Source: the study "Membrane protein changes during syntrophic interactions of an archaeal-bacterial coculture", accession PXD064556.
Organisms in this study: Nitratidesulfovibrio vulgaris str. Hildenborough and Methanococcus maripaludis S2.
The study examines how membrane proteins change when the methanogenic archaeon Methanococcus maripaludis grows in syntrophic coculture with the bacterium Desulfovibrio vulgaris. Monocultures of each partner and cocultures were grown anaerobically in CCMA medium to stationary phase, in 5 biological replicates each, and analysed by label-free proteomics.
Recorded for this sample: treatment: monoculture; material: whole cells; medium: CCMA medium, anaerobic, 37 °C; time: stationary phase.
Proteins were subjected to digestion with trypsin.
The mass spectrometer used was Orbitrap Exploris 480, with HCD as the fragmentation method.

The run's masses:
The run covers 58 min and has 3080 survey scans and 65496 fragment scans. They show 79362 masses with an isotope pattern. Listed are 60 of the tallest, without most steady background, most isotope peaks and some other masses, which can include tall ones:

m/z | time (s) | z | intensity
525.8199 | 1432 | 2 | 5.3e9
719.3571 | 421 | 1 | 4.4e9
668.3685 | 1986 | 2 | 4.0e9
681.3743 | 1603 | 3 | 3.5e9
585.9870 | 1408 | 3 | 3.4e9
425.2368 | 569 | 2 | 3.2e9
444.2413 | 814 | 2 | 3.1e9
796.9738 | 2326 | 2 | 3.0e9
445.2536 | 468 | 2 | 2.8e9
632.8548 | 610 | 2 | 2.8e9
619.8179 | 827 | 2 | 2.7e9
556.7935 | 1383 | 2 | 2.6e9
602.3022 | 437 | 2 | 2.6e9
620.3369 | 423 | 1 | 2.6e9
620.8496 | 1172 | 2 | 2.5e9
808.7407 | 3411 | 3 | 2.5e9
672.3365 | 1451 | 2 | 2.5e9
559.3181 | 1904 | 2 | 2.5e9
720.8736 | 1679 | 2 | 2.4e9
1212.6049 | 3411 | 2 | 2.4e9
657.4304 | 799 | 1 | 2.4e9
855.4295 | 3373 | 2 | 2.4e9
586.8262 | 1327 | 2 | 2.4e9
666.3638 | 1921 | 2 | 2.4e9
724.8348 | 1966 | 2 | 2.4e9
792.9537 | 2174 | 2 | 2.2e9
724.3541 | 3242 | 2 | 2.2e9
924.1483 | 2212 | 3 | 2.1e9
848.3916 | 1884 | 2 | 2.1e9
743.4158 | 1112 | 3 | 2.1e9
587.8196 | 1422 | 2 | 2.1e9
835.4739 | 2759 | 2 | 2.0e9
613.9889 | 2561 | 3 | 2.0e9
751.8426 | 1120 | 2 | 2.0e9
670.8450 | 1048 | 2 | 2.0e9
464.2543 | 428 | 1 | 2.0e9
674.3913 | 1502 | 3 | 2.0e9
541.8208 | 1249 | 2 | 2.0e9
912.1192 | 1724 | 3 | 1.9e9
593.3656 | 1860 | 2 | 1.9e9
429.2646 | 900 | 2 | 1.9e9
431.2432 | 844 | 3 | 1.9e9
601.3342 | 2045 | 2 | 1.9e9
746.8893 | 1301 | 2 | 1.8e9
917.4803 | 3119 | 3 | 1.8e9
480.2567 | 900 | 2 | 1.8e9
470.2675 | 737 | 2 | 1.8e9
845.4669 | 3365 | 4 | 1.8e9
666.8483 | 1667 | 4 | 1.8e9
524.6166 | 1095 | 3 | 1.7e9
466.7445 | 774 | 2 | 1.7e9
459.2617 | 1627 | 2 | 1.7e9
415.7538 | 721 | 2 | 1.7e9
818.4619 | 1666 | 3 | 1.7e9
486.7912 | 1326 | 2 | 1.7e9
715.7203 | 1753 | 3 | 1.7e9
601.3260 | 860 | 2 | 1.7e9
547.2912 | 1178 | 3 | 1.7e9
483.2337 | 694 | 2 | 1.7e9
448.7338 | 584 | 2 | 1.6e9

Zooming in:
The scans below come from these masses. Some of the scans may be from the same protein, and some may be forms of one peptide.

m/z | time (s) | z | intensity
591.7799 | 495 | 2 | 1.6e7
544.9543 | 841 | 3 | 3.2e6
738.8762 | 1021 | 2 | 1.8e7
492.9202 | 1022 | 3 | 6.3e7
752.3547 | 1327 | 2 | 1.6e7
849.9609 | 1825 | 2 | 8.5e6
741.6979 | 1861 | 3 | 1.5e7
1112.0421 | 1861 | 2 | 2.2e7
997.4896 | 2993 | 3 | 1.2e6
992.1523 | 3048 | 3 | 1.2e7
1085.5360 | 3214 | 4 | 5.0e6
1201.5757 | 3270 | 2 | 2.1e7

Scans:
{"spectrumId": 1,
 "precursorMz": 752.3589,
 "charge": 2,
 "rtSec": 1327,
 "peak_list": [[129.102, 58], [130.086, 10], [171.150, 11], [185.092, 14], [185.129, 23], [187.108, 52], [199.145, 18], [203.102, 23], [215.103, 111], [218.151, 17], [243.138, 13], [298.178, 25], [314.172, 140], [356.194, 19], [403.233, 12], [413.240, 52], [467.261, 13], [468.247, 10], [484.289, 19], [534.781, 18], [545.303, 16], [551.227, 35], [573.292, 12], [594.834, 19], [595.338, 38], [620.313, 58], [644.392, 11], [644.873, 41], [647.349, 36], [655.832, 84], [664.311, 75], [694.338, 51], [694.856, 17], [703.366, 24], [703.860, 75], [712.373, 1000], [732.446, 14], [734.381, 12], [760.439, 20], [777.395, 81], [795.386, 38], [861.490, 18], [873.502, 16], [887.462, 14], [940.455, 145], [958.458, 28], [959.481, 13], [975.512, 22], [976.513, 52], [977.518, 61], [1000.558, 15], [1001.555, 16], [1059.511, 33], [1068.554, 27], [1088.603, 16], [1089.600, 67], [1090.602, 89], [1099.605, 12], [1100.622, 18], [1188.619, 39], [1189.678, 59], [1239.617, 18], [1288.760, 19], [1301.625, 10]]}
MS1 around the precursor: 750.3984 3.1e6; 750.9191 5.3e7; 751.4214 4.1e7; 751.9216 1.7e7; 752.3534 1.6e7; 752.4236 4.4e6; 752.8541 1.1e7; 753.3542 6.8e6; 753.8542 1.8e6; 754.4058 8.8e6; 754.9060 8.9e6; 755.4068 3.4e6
Marked peaks:
468.247 y4
694.338 y6
795.386 y7
958.458 y8
1059.511 y9
1301.625 y11
203.102 b2
129.102 y1-H2O
130.086 y1-NH3
940.455 y8-H2O
185.092 b2-H2O
298.178 b3-H2O
Best hit: TTLETYTPEYASK [probable, 90%]
Source protein: F420-dependent formate dehydrogenase 1 subunit alpha (fdhA1, Q6LXQ1)
Further peaks fit a co-eluting peptide: DVVVIDESKINAKA/2 at m/z 750.92, with b2 215.103, y2 218.151, b3 314.172, y4 403.233, b4 413.240, y9 975.512

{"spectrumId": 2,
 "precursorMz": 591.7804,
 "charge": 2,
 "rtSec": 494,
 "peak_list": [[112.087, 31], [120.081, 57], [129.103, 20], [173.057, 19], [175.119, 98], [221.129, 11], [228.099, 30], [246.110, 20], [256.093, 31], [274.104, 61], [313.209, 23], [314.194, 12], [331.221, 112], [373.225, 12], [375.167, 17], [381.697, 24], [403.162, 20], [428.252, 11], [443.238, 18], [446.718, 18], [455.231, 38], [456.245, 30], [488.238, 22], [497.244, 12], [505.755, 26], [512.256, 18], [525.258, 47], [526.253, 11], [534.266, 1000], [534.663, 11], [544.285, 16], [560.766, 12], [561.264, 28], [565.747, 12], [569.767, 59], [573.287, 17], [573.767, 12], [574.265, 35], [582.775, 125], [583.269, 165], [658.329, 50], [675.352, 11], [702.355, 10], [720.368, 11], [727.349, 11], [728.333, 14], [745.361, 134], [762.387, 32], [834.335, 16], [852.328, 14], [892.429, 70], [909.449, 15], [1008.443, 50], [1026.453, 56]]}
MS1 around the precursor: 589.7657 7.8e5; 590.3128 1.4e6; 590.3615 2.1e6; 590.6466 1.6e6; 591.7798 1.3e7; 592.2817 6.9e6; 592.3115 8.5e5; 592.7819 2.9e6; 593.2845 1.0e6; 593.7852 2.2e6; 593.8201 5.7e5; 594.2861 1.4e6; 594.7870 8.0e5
Marked peaks:
175.119 y1
331.221 y2
675.352 y5
762.387 y6
381.697 y6 2+
909.449 y7
455.231 y7 2+
505.755 y8 2+
534.266 y9 2+
173.057 b2
274.104 b3
1008.443 b9
313.209 y2-H2O
314.194 y2-NH3
443.238 y3-NH3
544.285 y4-NH3
658.329 y5-NH3
745.361 y6-NH3
892.429 y7-NH3
446.718 y7-NH3 2+
497.244 y8-NH3 2+
525.258 y9-H2O 2+
256.093 b3-H2O
403.162 b4-H2O
834.335 b8-H2O
246.110 a3
582.775 parent-H2O 2+
583.269 parent-NH3 2+
112.087 immonium R-NH3
120.081 immonium F
Best hit: DGTFSNTERR [confident, 98%]
Source protein: F420-dependent formate dehydrogenase 1 subunit alpha (fdhA1, Q6LXQ1)

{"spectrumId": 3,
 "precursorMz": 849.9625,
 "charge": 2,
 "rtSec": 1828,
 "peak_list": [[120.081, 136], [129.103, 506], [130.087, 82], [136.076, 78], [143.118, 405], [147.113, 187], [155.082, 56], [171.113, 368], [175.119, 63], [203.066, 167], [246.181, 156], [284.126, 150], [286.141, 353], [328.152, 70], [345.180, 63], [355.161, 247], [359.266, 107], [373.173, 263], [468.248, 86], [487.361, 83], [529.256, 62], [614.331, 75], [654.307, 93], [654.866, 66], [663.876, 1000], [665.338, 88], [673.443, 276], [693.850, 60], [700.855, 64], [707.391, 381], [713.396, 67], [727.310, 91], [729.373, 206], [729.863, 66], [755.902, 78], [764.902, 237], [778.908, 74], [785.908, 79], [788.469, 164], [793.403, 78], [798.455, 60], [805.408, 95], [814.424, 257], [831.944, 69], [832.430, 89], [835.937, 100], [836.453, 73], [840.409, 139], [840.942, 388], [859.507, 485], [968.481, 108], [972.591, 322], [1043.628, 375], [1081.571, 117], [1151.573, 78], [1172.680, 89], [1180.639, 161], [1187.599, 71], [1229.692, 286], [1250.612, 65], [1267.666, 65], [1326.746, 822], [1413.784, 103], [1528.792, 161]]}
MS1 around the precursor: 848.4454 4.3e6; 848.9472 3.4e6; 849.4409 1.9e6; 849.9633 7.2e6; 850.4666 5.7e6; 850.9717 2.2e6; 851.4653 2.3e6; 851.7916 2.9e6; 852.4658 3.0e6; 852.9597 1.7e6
Marked peaks:
147.113 y1
246.181 y2
359.266 y3
487.361 y4
673.443 y5
788.469 y6
859.507 y7
972.591 y8
1043.628 y9
1172.680 y10
1229.692 y11
1326.746 y12
663.876 y12 2+
1413.784 y13
707.391 y13 2+
1528.792 y14
764.902 y14 2+
171.113 b2
286.141 b3
373.173 b4
840.409 b9
129.103 y1-H2O
130.087 y1-NH3
654.866 y12-H2O 2+
755.902 y14-H2O 2+
355.161 b4-H2O
143.118 a2
345.180 a4
155.082 int(PG)
203.066 int(DS)
284.126 int(PGE)
468.248 int(PGEAI)
Best hit: AVDSPGEAIADWKIVK [confident, 99%]
Source protein: F420-dependent formate dehydrogenase 1 subunit alpha (fdhA1, Q6LXQ1)

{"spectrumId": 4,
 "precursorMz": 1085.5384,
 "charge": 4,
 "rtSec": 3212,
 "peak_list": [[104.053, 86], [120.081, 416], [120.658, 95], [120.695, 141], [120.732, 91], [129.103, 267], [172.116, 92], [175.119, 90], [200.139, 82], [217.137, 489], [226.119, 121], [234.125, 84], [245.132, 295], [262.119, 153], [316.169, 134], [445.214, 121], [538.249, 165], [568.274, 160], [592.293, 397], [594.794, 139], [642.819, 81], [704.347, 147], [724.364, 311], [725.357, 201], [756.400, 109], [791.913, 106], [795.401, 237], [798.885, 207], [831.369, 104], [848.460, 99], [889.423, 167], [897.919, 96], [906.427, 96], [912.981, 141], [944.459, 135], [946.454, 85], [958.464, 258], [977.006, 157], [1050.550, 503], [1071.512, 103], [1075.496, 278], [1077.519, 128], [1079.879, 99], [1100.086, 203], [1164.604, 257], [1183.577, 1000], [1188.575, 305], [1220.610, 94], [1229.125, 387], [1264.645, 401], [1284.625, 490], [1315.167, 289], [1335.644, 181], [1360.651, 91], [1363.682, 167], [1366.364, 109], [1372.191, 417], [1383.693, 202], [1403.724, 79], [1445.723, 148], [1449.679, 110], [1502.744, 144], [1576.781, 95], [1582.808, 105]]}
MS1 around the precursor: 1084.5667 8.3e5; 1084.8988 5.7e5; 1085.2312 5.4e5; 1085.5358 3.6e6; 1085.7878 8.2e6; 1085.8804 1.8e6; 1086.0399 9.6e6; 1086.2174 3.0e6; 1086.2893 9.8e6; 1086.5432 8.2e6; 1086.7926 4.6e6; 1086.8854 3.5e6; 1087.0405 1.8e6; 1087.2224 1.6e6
Marked peaks:
175.119 y1
568.274 y4
724.364 y6
795.401 y7
958.464 y8
1183.577 y10
592.293 y10 2+
1284.625 y11
642.819 y11 2+
1383.693 y12
756.400 y13 2+
1582.808 y14
791.913 y14 2+
848.460 y15 2+
912.981 y16 2+
977.006 y17 2+
1050.550 y18 2+
1100.086 y19 2+
1164.604 y20 2+
1229.125 y21 2+
1264.645 y22 2+
1315.167 y23 2+
1372.191 y24 2+
1445.723 y25 2+
1502.744 y26 2+
245.132 b2
316.169 b3
445.214 b4
704.347 b6
889.423 b8
946.454 b9
1075.496 b10
538.249 b10 2+
1188.575 b11
594.794 b11 2+
1335.644 b12
1449.679 b13
725.357 b13 2+
798.885 b14 2+
906.427 b16 2+
1220.610 y21-NH3 2+
1363.682 y24-NH3 2+
897.919 b16-NH3 2+
217.137 a2
200.139 int(AK)
226.119 int(PQ)
234.125 int(FN-CO)
262.119 int(FN)
104.053 immonium M
120.081 immonium F
Best hit: MLAEKMGQGELFNFNTAEEVFQEIAKVTPQYAGVTYER [confident, 99%]
Source protein: F420-dependent formate dehydrogenase 1 subunit alpha (fdhA1, Q6LXQ1)

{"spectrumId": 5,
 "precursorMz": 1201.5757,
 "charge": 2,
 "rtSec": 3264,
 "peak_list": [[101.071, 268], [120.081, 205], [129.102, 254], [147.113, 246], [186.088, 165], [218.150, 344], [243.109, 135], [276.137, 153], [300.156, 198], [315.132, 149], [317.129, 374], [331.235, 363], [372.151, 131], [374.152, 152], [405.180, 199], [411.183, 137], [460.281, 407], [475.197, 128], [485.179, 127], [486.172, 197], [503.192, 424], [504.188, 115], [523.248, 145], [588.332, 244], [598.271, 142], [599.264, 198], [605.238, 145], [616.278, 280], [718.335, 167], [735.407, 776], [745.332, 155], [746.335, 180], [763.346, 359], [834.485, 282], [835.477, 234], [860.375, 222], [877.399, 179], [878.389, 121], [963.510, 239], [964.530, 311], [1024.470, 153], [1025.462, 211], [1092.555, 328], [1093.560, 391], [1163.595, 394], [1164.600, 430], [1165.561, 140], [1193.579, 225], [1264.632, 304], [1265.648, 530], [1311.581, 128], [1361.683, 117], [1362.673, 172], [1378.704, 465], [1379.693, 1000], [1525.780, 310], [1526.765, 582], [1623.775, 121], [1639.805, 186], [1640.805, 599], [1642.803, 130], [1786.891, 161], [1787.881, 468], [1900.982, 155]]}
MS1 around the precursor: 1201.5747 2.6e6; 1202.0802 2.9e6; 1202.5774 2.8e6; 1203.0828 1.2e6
Marked peaks:
147.113 y1
218.150 y2
331.235 y3
460.281 y4
588.332 y5
735.407 y6
834.485 y7
963.510 y8
1092.555 y9
1163.595 y10
1264.632 y11
1378.704 y12
1525.780 y13
1639.805 y14
1786.891 y15
317.129 b3
374.152 b4
503.192 b5
616.278 b6
763.346 b7
877.399 b8
1024.470 b9
129.102 y1-H2O
1361.683 y12-NH3
485.179 b5-H2O
486.172 b5-NH3
598.271 b6-H2O
745.332 b7-H2O
860.375 b8-NH3
475.197 a5
186.088 int(GQ)
243.109 int(GQG)
276.137 int(FQ)
300.156 int(GEL)
315.132 int(QGE)
372.151 int(GQGE)
405.180 int(FQE)
101.071 immonium Q
120.081 immonium F
1093.560 y9 isotope
1164.600 y10 isotope
Best hit: MGQGELFNFNTAEEVFQEIAK [confident, 99%]
Source protein: F420-dependent formate dehydrogenase 1 subunit alpha (fdhA1, Q6LXQ1)

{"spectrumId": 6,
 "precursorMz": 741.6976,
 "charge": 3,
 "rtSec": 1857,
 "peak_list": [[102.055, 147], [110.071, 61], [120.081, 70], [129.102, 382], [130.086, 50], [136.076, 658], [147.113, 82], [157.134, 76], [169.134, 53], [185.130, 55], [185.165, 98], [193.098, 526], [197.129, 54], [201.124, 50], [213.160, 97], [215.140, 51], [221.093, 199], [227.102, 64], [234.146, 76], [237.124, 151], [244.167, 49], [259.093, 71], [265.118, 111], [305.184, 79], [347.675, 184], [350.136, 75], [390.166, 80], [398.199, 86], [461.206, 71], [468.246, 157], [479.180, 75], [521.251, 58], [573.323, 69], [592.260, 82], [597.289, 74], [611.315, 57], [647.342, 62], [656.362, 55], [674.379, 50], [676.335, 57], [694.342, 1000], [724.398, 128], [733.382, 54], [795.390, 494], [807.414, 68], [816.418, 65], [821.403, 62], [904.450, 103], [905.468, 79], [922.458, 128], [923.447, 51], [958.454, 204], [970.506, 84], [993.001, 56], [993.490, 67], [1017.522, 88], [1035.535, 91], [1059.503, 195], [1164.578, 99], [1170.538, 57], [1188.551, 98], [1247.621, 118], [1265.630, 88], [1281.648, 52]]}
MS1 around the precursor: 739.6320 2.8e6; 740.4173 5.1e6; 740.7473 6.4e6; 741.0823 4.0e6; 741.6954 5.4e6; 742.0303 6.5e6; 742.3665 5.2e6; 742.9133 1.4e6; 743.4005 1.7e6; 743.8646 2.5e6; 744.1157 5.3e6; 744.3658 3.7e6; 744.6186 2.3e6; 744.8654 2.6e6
Against scan 1, this peptide measures about 719.37 Da heavier. Recurring here: that scan's y4, y6, y7, y8 and y9. Shifted by that mass: scan 1's b2 to 922.458 (b8 here).
Marked peaks:
147.113 y1
234.146 y2
305.184 y3
468.246 y4
597.289 y5
694.342 y6
347.675 y6 2+
795.390 y7
398.199 y7 2+
958.454 y8
1059.503 y9
1188.551 y10
816.418 y14 2+
221.093 b2
350.136 b3
479.180 b4
592.260 b5
821.403 b7
922.458 b8
1035.535 b9
1164.578 b10
1265.630 b11
129.102 y1-H2O
130.086 y1-NH3
676.335 y6-H2O
521.251 y9-H2O 2+
1170.538 y10-H2O
807.414 y14-H2O 2+
993.001 y17-H2O 2+
993.490 y17-NH3 2+
904.450 b8-H2O
1017.522 b9-H2O
1247.621 b11-H2O
193.098 a2
197.129 int(TL-H2O)
215.140 int(TL)
227.102 int(PE)
237.124 int(TY-CO)
259.093 int(EE)
265.118 int(TY)
390.166 int(PEY)
461.206 int(PEYA)
102.055 immonium E
136.076 immonium Y
Best hit: GYEELKTTLETYTPEYASK [confident, 99%]
Source protein: F420-dependent formate dehydrogenase 1 subunit alpha (fdhA1, Q6LXQ1)

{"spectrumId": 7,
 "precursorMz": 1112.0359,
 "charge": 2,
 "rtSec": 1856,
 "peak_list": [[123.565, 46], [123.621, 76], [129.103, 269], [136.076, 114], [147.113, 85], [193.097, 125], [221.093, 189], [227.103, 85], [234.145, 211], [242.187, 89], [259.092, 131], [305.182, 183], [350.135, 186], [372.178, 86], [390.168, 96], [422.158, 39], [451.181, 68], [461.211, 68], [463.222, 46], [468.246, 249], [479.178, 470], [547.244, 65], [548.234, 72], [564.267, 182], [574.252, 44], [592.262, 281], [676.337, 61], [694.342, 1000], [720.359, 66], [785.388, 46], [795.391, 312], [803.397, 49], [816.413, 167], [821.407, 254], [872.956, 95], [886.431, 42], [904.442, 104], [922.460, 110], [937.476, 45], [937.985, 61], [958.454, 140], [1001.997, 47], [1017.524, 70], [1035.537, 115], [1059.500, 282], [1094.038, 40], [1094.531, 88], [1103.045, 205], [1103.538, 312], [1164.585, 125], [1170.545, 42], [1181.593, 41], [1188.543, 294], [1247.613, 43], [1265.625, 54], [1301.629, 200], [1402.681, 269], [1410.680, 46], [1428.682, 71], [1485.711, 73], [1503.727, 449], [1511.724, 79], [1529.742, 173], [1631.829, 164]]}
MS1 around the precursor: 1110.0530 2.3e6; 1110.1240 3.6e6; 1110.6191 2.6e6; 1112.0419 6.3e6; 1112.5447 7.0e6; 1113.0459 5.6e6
Same neutral mass as scan 6, in a different charge state and at about the same time. Shared peaks include that scan's y3, y4, y6, y7, y8, y9, y10 and y14 2+.
Marked peaks:
147.113 y1
234.145 y2
305.182 y3
468.246 y4
694.342 y6
795.391 y7
958.454 y8
1059.500 y9
1188.543 y10
1301.629 y11
1402.681 y12
1503.727 y13
1631.829 y14
816.413 y14 2+
872.956 y15 2+
937.476 y16 2+
1001.997 y17 2+
221.093 b2
350.135 b3
479.178 b4
592.262 b5
720.359 b6
821.407 b7
922.460 b8
1035.537 b9
1164.585 b10
1265.625 b11
1428.682 b12
1529.742 b13
129.103 y1-H2O
676.337 y6-H2O
1170.545 y10-H2O
1485.711 y13-H2O
574.252 b5-H2O
803.397 b7-H2O
904.442 b8-H2O
1017.524 b9-H2O
1247.613 b11-H2O
1410.680 b12-H2O
1511.724 b13-H2O
193.097 a2
451.181 a4
564.267 a5
1103.045 parent-H2O 2+
227.103 int(PE)
242.187 int(LK)
259.092 int(EE)
372.178 int(EEL)
390.168 int(PEY)
422.158 int(YEE)
463.222 int(TYTP)
548.234 int(PEYAS)
136.076 immonium Y
937.985 y16 2+ isotope
1103.538 parent-H2O 2+ isotope
Best hit: GYEELKTTLETYTPEYASK [probable, 90%]
Source protein: F420-dependent formate dehydrogenase 1 subunit alpha (fdhA1, Q6LXQ1)

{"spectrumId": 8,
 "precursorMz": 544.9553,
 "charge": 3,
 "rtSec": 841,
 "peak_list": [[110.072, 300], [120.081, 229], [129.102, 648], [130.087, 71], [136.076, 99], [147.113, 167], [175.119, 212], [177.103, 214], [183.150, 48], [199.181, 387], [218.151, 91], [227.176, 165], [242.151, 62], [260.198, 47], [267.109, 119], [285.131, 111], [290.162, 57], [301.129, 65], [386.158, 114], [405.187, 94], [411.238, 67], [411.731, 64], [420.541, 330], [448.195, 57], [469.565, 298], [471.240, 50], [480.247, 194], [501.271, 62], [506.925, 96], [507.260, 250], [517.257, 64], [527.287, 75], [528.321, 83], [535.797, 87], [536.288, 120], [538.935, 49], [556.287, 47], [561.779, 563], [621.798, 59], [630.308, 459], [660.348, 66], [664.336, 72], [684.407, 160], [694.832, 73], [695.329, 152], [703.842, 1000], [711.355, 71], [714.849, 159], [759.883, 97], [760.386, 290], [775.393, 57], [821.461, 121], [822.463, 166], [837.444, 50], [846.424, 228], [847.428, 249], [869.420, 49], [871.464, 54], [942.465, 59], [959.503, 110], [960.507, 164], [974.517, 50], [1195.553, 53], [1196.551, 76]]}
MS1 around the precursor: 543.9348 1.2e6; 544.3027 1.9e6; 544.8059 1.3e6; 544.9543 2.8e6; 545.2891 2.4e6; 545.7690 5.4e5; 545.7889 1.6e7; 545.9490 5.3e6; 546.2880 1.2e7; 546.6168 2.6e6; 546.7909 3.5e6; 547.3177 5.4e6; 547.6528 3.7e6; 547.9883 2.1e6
Marked peaks:
175.119 y1
480.247 y8 2+
561.779 y9 2+
630.308 y10 2+
420.541 y10 3+
703.842 y11 2+
469.565 y11 3+
760.386 y12 2+
507.260 y12 3+
227.176 b2
942.465 y8-NH3
471.240 y8-H2O 2+
621.798 y10-NH3 2+
694.832 y11-H2O 2+
695.329 y11-NH3 2+
199.181 a2
301.129 int(HY)
110.072 immonium H
120.081 immonium F
136.076 immonium Y
Best hit: IIFHYHTGTMTRR [probable, 95%]
Source protein: F420-dependent formate dehydrogenase 1 subunit alpha (fdhA1, Q6LXQ1)

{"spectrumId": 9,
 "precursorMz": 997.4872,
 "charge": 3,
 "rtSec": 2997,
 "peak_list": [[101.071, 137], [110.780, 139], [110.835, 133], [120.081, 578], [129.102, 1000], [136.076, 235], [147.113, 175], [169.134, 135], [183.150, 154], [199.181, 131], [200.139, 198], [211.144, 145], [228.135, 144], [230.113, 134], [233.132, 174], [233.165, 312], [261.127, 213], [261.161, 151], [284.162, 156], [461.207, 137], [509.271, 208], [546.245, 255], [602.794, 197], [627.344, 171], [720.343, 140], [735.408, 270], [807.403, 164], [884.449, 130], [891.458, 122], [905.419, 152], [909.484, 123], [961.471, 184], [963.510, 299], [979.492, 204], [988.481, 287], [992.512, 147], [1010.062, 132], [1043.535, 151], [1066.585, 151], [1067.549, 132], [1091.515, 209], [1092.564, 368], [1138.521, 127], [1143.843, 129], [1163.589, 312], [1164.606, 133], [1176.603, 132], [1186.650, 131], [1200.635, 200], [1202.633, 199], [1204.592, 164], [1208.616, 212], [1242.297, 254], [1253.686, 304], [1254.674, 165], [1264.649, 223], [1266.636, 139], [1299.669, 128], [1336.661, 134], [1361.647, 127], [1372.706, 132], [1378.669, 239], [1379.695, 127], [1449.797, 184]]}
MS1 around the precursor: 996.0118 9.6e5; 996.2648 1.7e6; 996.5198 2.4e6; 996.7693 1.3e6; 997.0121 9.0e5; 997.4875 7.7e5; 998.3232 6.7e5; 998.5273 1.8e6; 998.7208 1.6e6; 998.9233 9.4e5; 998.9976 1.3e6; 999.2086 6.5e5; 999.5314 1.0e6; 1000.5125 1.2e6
Relative to scan 5, the neutral mass is about 588.30 Da heavier. Recurring here: that scan's y1, y6, y8, y9, y10 and y11. Shifted by that mass: that scan's b3 to 905.419 (b8 here), b6 to 1204.592 (b11 here).
Marked peaks:
147.113 y1
735.408 y6
963.510 y8
1092.564 y9
1163.589 y10
1264.649 y11
1378.669 y12
261.127 b2
461.207 b4
720.343 b6
905.419 b8
546.245 b10 2+
1204.592 b11
602.794 b11 2+
129.102 y1-H2O
200.139 y2-H2O
1361.647 y12-NH3
233.132 a2
101.071 immonium Q
120.081 immonium F
Best hit: M[Oxidation]LAEKMGQGELFNFNTAEEVFQEIAK [confident, 98%]
Source protein: F420-dependent formate dehydrogenase 1 subunit alpha (fdhA1, Q6LXQ1)

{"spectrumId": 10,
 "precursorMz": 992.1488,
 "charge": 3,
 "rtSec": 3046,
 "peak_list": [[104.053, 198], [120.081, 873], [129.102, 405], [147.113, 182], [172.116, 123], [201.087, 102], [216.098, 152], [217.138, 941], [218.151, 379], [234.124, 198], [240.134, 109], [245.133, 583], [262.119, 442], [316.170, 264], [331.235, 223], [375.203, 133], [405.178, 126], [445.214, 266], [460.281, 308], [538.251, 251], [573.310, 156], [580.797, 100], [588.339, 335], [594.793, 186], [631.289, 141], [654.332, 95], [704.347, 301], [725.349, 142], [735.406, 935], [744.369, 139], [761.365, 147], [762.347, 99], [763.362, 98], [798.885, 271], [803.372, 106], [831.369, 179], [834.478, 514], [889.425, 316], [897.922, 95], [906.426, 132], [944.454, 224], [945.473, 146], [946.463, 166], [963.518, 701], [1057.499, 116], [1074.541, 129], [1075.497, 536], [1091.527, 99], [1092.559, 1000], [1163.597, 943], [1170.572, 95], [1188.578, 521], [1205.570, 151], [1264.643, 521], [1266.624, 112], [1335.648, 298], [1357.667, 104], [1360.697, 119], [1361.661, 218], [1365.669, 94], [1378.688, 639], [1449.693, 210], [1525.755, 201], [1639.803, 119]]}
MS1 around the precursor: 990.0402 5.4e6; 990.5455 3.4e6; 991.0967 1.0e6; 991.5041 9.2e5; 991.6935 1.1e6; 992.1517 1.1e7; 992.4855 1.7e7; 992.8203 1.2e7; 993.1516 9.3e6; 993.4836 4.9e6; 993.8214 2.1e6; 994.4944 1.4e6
Relative to scan 9, this peptide measures about 16.02 Da lighter. The peaks in common include that scan's y1, y6, y8, y9, y10, y11 and y12. Shifted by that mass, divided by the ion's charge: that scan's b11 to 1188.578, b11 2+ to 594.793.
Marked peaks:
147.113 y1
218.151 y2
331.235 y3
460.281 y4
588.339 y5
735.406 y6
834.478 y7
963.518 y8
1092.559 y9
1163.597 y10
1264.643 y11
1378.688 y12
1525.755 y13
1639.803 y14
1365.669 y24 2+
245.133 b2
316.170 b3
445.214 b4
573.310 b5
704.347 b6
761.365 b7
889.425 b8
1075.497 b10
538.251 b10 2+
1188.578 b11
594.793 b11 2+
1335.648 b12
1449.693 b13
725.349 b13 2+
798.885 b14 2+
906.426 b16 2+
129.102 y1-H2O
1074.541 y9-H2O
1361.661 y12-NH3
1170.572 b11-H2O
897.922 b16-NH3 2+
217.138 a2
201.087 int(AE)
216.098 int(NT)
234.124 int(FN-CO)
262.119 int(FN)
375.203 int(LFN)
405.178 int(FQE)
104.053 immonium M
120.081 immonium F
Best hit: MLAEKMGQGELFNFNTAEEVFQEIAK [confident, 99%]
Source protein: F420-dependent formate dehydrogenase 1 subunit alpha (fdhA1, Q6LXQ1)

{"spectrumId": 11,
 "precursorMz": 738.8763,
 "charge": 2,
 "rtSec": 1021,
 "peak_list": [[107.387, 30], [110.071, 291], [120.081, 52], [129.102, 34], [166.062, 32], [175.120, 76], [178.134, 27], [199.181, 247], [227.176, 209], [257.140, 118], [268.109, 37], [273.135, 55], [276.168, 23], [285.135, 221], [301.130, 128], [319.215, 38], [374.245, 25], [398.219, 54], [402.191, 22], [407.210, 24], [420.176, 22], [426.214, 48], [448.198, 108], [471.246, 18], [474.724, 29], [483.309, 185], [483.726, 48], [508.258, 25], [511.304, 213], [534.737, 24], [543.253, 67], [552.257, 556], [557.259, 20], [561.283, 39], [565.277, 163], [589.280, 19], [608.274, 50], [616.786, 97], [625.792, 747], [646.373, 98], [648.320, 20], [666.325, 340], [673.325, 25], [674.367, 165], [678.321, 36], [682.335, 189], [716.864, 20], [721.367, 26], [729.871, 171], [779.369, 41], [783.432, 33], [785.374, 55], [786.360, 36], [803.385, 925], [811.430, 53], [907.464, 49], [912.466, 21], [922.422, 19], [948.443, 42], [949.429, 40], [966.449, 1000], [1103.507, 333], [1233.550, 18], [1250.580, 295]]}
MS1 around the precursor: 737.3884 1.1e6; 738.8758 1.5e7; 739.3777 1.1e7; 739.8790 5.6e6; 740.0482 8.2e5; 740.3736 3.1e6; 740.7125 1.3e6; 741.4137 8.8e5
Relative to scan 8, the neutral mass is about 156.11 Da lighter. Shared peaks include scan 8's b2 and y1. Shifted by that mass, divided by the ion's charge: that scan's y9 2+ to 483.726 (y8 2+ here), y10 2+ to 552.257 (y9 2+ here), y11 2+ to 625.792 (y10 2+ here), y12 2+ to 682.335 (y11 2+ here).
Marked peaks:
175.120 y1
276.168 y2
407.210 y3
508.258 y4
565.277 y5
666.325 y6
803.385 y7
966.449 y8
483.726 y8 2+
1103.507 y9
552.257 y9 2+
1250.580 y10
625.792 y10 2+
682.335 y11 2+
227.176 b2
374.245 b3
511.304 b4
674.367 b5
811.430 b6
912.466 b7
648.320 y6-H2O
785.374 y7-H2O
786.360 y7-NH3
948.443 y8-H2O
949.429 y8-NH3
474.724 y8-H2O 2+
543.253 y9-H2O 2+
1233.550 y10-NH3
616.786 y10-H2O 2+
673.325 y11-H2O 2+
199.181 a2
483.309 a4
646.373 a5
783.432 a6
729.871 parent-H2O 2+
257.140 int(FH-CO)
273.135 int(HY-CO)
285.135 int(FH)
301.130 int(HY)
398.219 int(IFH)
448.198 int(FHY)
561.283 int(IFHY)
110.071 immonium H
120.081 immonium F
Best hit: IIFHYHTGTMTR [confident, 99%]
Source protein: F420-dependent formate dehydrogenase 1 subunit alpha (fdhA1, Q6LXQ1)
Further peaks fit a co-eluting peptide: IIDEVKTPQDRY/2 at m/z 738.89, with b4 471.246, y5 678.321, y6 779.369, y7 907.464

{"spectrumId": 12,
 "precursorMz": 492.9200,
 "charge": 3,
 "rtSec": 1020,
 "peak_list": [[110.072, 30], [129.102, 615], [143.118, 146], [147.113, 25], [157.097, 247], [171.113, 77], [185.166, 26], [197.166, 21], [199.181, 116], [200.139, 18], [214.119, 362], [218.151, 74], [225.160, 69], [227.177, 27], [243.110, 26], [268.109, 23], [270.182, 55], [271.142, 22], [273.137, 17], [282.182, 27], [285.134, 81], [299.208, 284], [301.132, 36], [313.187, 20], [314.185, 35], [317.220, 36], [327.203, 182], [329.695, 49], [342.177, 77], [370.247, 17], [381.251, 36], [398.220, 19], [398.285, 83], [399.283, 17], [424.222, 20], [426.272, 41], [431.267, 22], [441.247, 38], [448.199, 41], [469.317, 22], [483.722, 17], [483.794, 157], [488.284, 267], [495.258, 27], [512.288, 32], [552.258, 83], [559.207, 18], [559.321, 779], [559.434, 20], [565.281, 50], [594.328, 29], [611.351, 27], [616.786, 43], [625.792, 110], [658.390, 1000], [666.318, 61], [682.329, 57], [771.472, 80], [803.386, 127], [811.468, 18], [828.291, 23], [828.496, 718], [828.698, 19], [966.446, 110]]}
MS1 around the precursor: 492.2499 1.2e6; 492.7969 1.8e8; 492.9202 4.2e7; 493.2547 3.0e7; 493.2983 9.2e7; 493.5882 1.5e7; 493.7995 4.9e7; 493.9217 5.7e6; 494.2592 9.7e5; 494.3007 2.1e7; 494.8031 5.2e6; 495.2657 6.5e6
The same neutral mass as scan 11, at another charge and at about the same time. Recurring here: that scan's y5, y6, y7, y8, y8 2+, y9 2+, y10 2+ and y11 2+.
Marked peaks:
565.281 y5
666.318 y6
803.386 y7
966.446 y8
483.722 y8 2+
552.258 y9 2+
625.792 y10 2+
682.329 y11 2+
227.177 b2
616.786 y10-H2O 2+
199.181 a2
110.072 immonium H
Best hit: IIFHYHTGTMTR [probable, 90%]
Source protein: F420-dependent formate dehydrogenase 1 subunit alpha (fdhA1, Q6LXQ1)
Further peaks fit a co-eluting peptide: GVGLVAGNVAK/2 at m/z 492.80, with y1 147.113, b2 157.097, b3 214.119, y2 218.151, y3 317.220, b4 327.203, b5 426.272, y5 488.284, y6 559.321, y7 658.390, y8 771.472, y9 828.496

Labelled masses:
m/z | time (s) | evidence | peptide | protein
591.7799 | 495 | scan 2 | DGTFSNTERR | fdhA1
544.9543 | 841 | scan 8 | IIFHYHTGTMTRR | fdhA1
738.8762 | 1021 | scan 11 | IIFHYHTGTMTR | fdhA1
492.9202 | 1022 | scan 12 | IIFHYHTGTMTR | fdhA1
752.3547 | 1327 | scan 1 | TTLETYTPEYASK | fdhA1
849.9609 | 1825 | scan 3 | AVDSPGEAIADWKIVK | fdhA1
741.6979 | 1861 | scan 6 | GYEELKTTLETYTPEYASK | fdhA1
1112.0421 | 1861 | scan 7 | GYEELKTTLETYTPEYASK | fdhA1
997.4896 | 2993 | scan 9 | M[Oxidation]LAEKMGQGELFNFNTAEEVFQEIAK | fdhA1
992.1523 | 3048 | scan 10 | MLAEKMGQGELFNFNTAEEVFQEIAK | fdhA1
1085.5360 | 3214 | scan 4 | MLAEKMGQGELFNFNTAEEVFQEIAKVTPQYAGVTYER | fdhA1
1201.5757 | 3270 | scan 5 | MGQGELFNFNTAEEVFQEIAK | fdhA1

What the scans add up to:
- Scans 1, 2, 3, 4, 5, 6, 7, 8, 9, 10, 11 and 12: 9 peptides of F420-dependent formate dehydrogenase 1 subunit alpha (fdhA1, Q6LXQ1). These scans cover residues 243-261, 440-449, 456-509 and 569-581 of its 674 residues.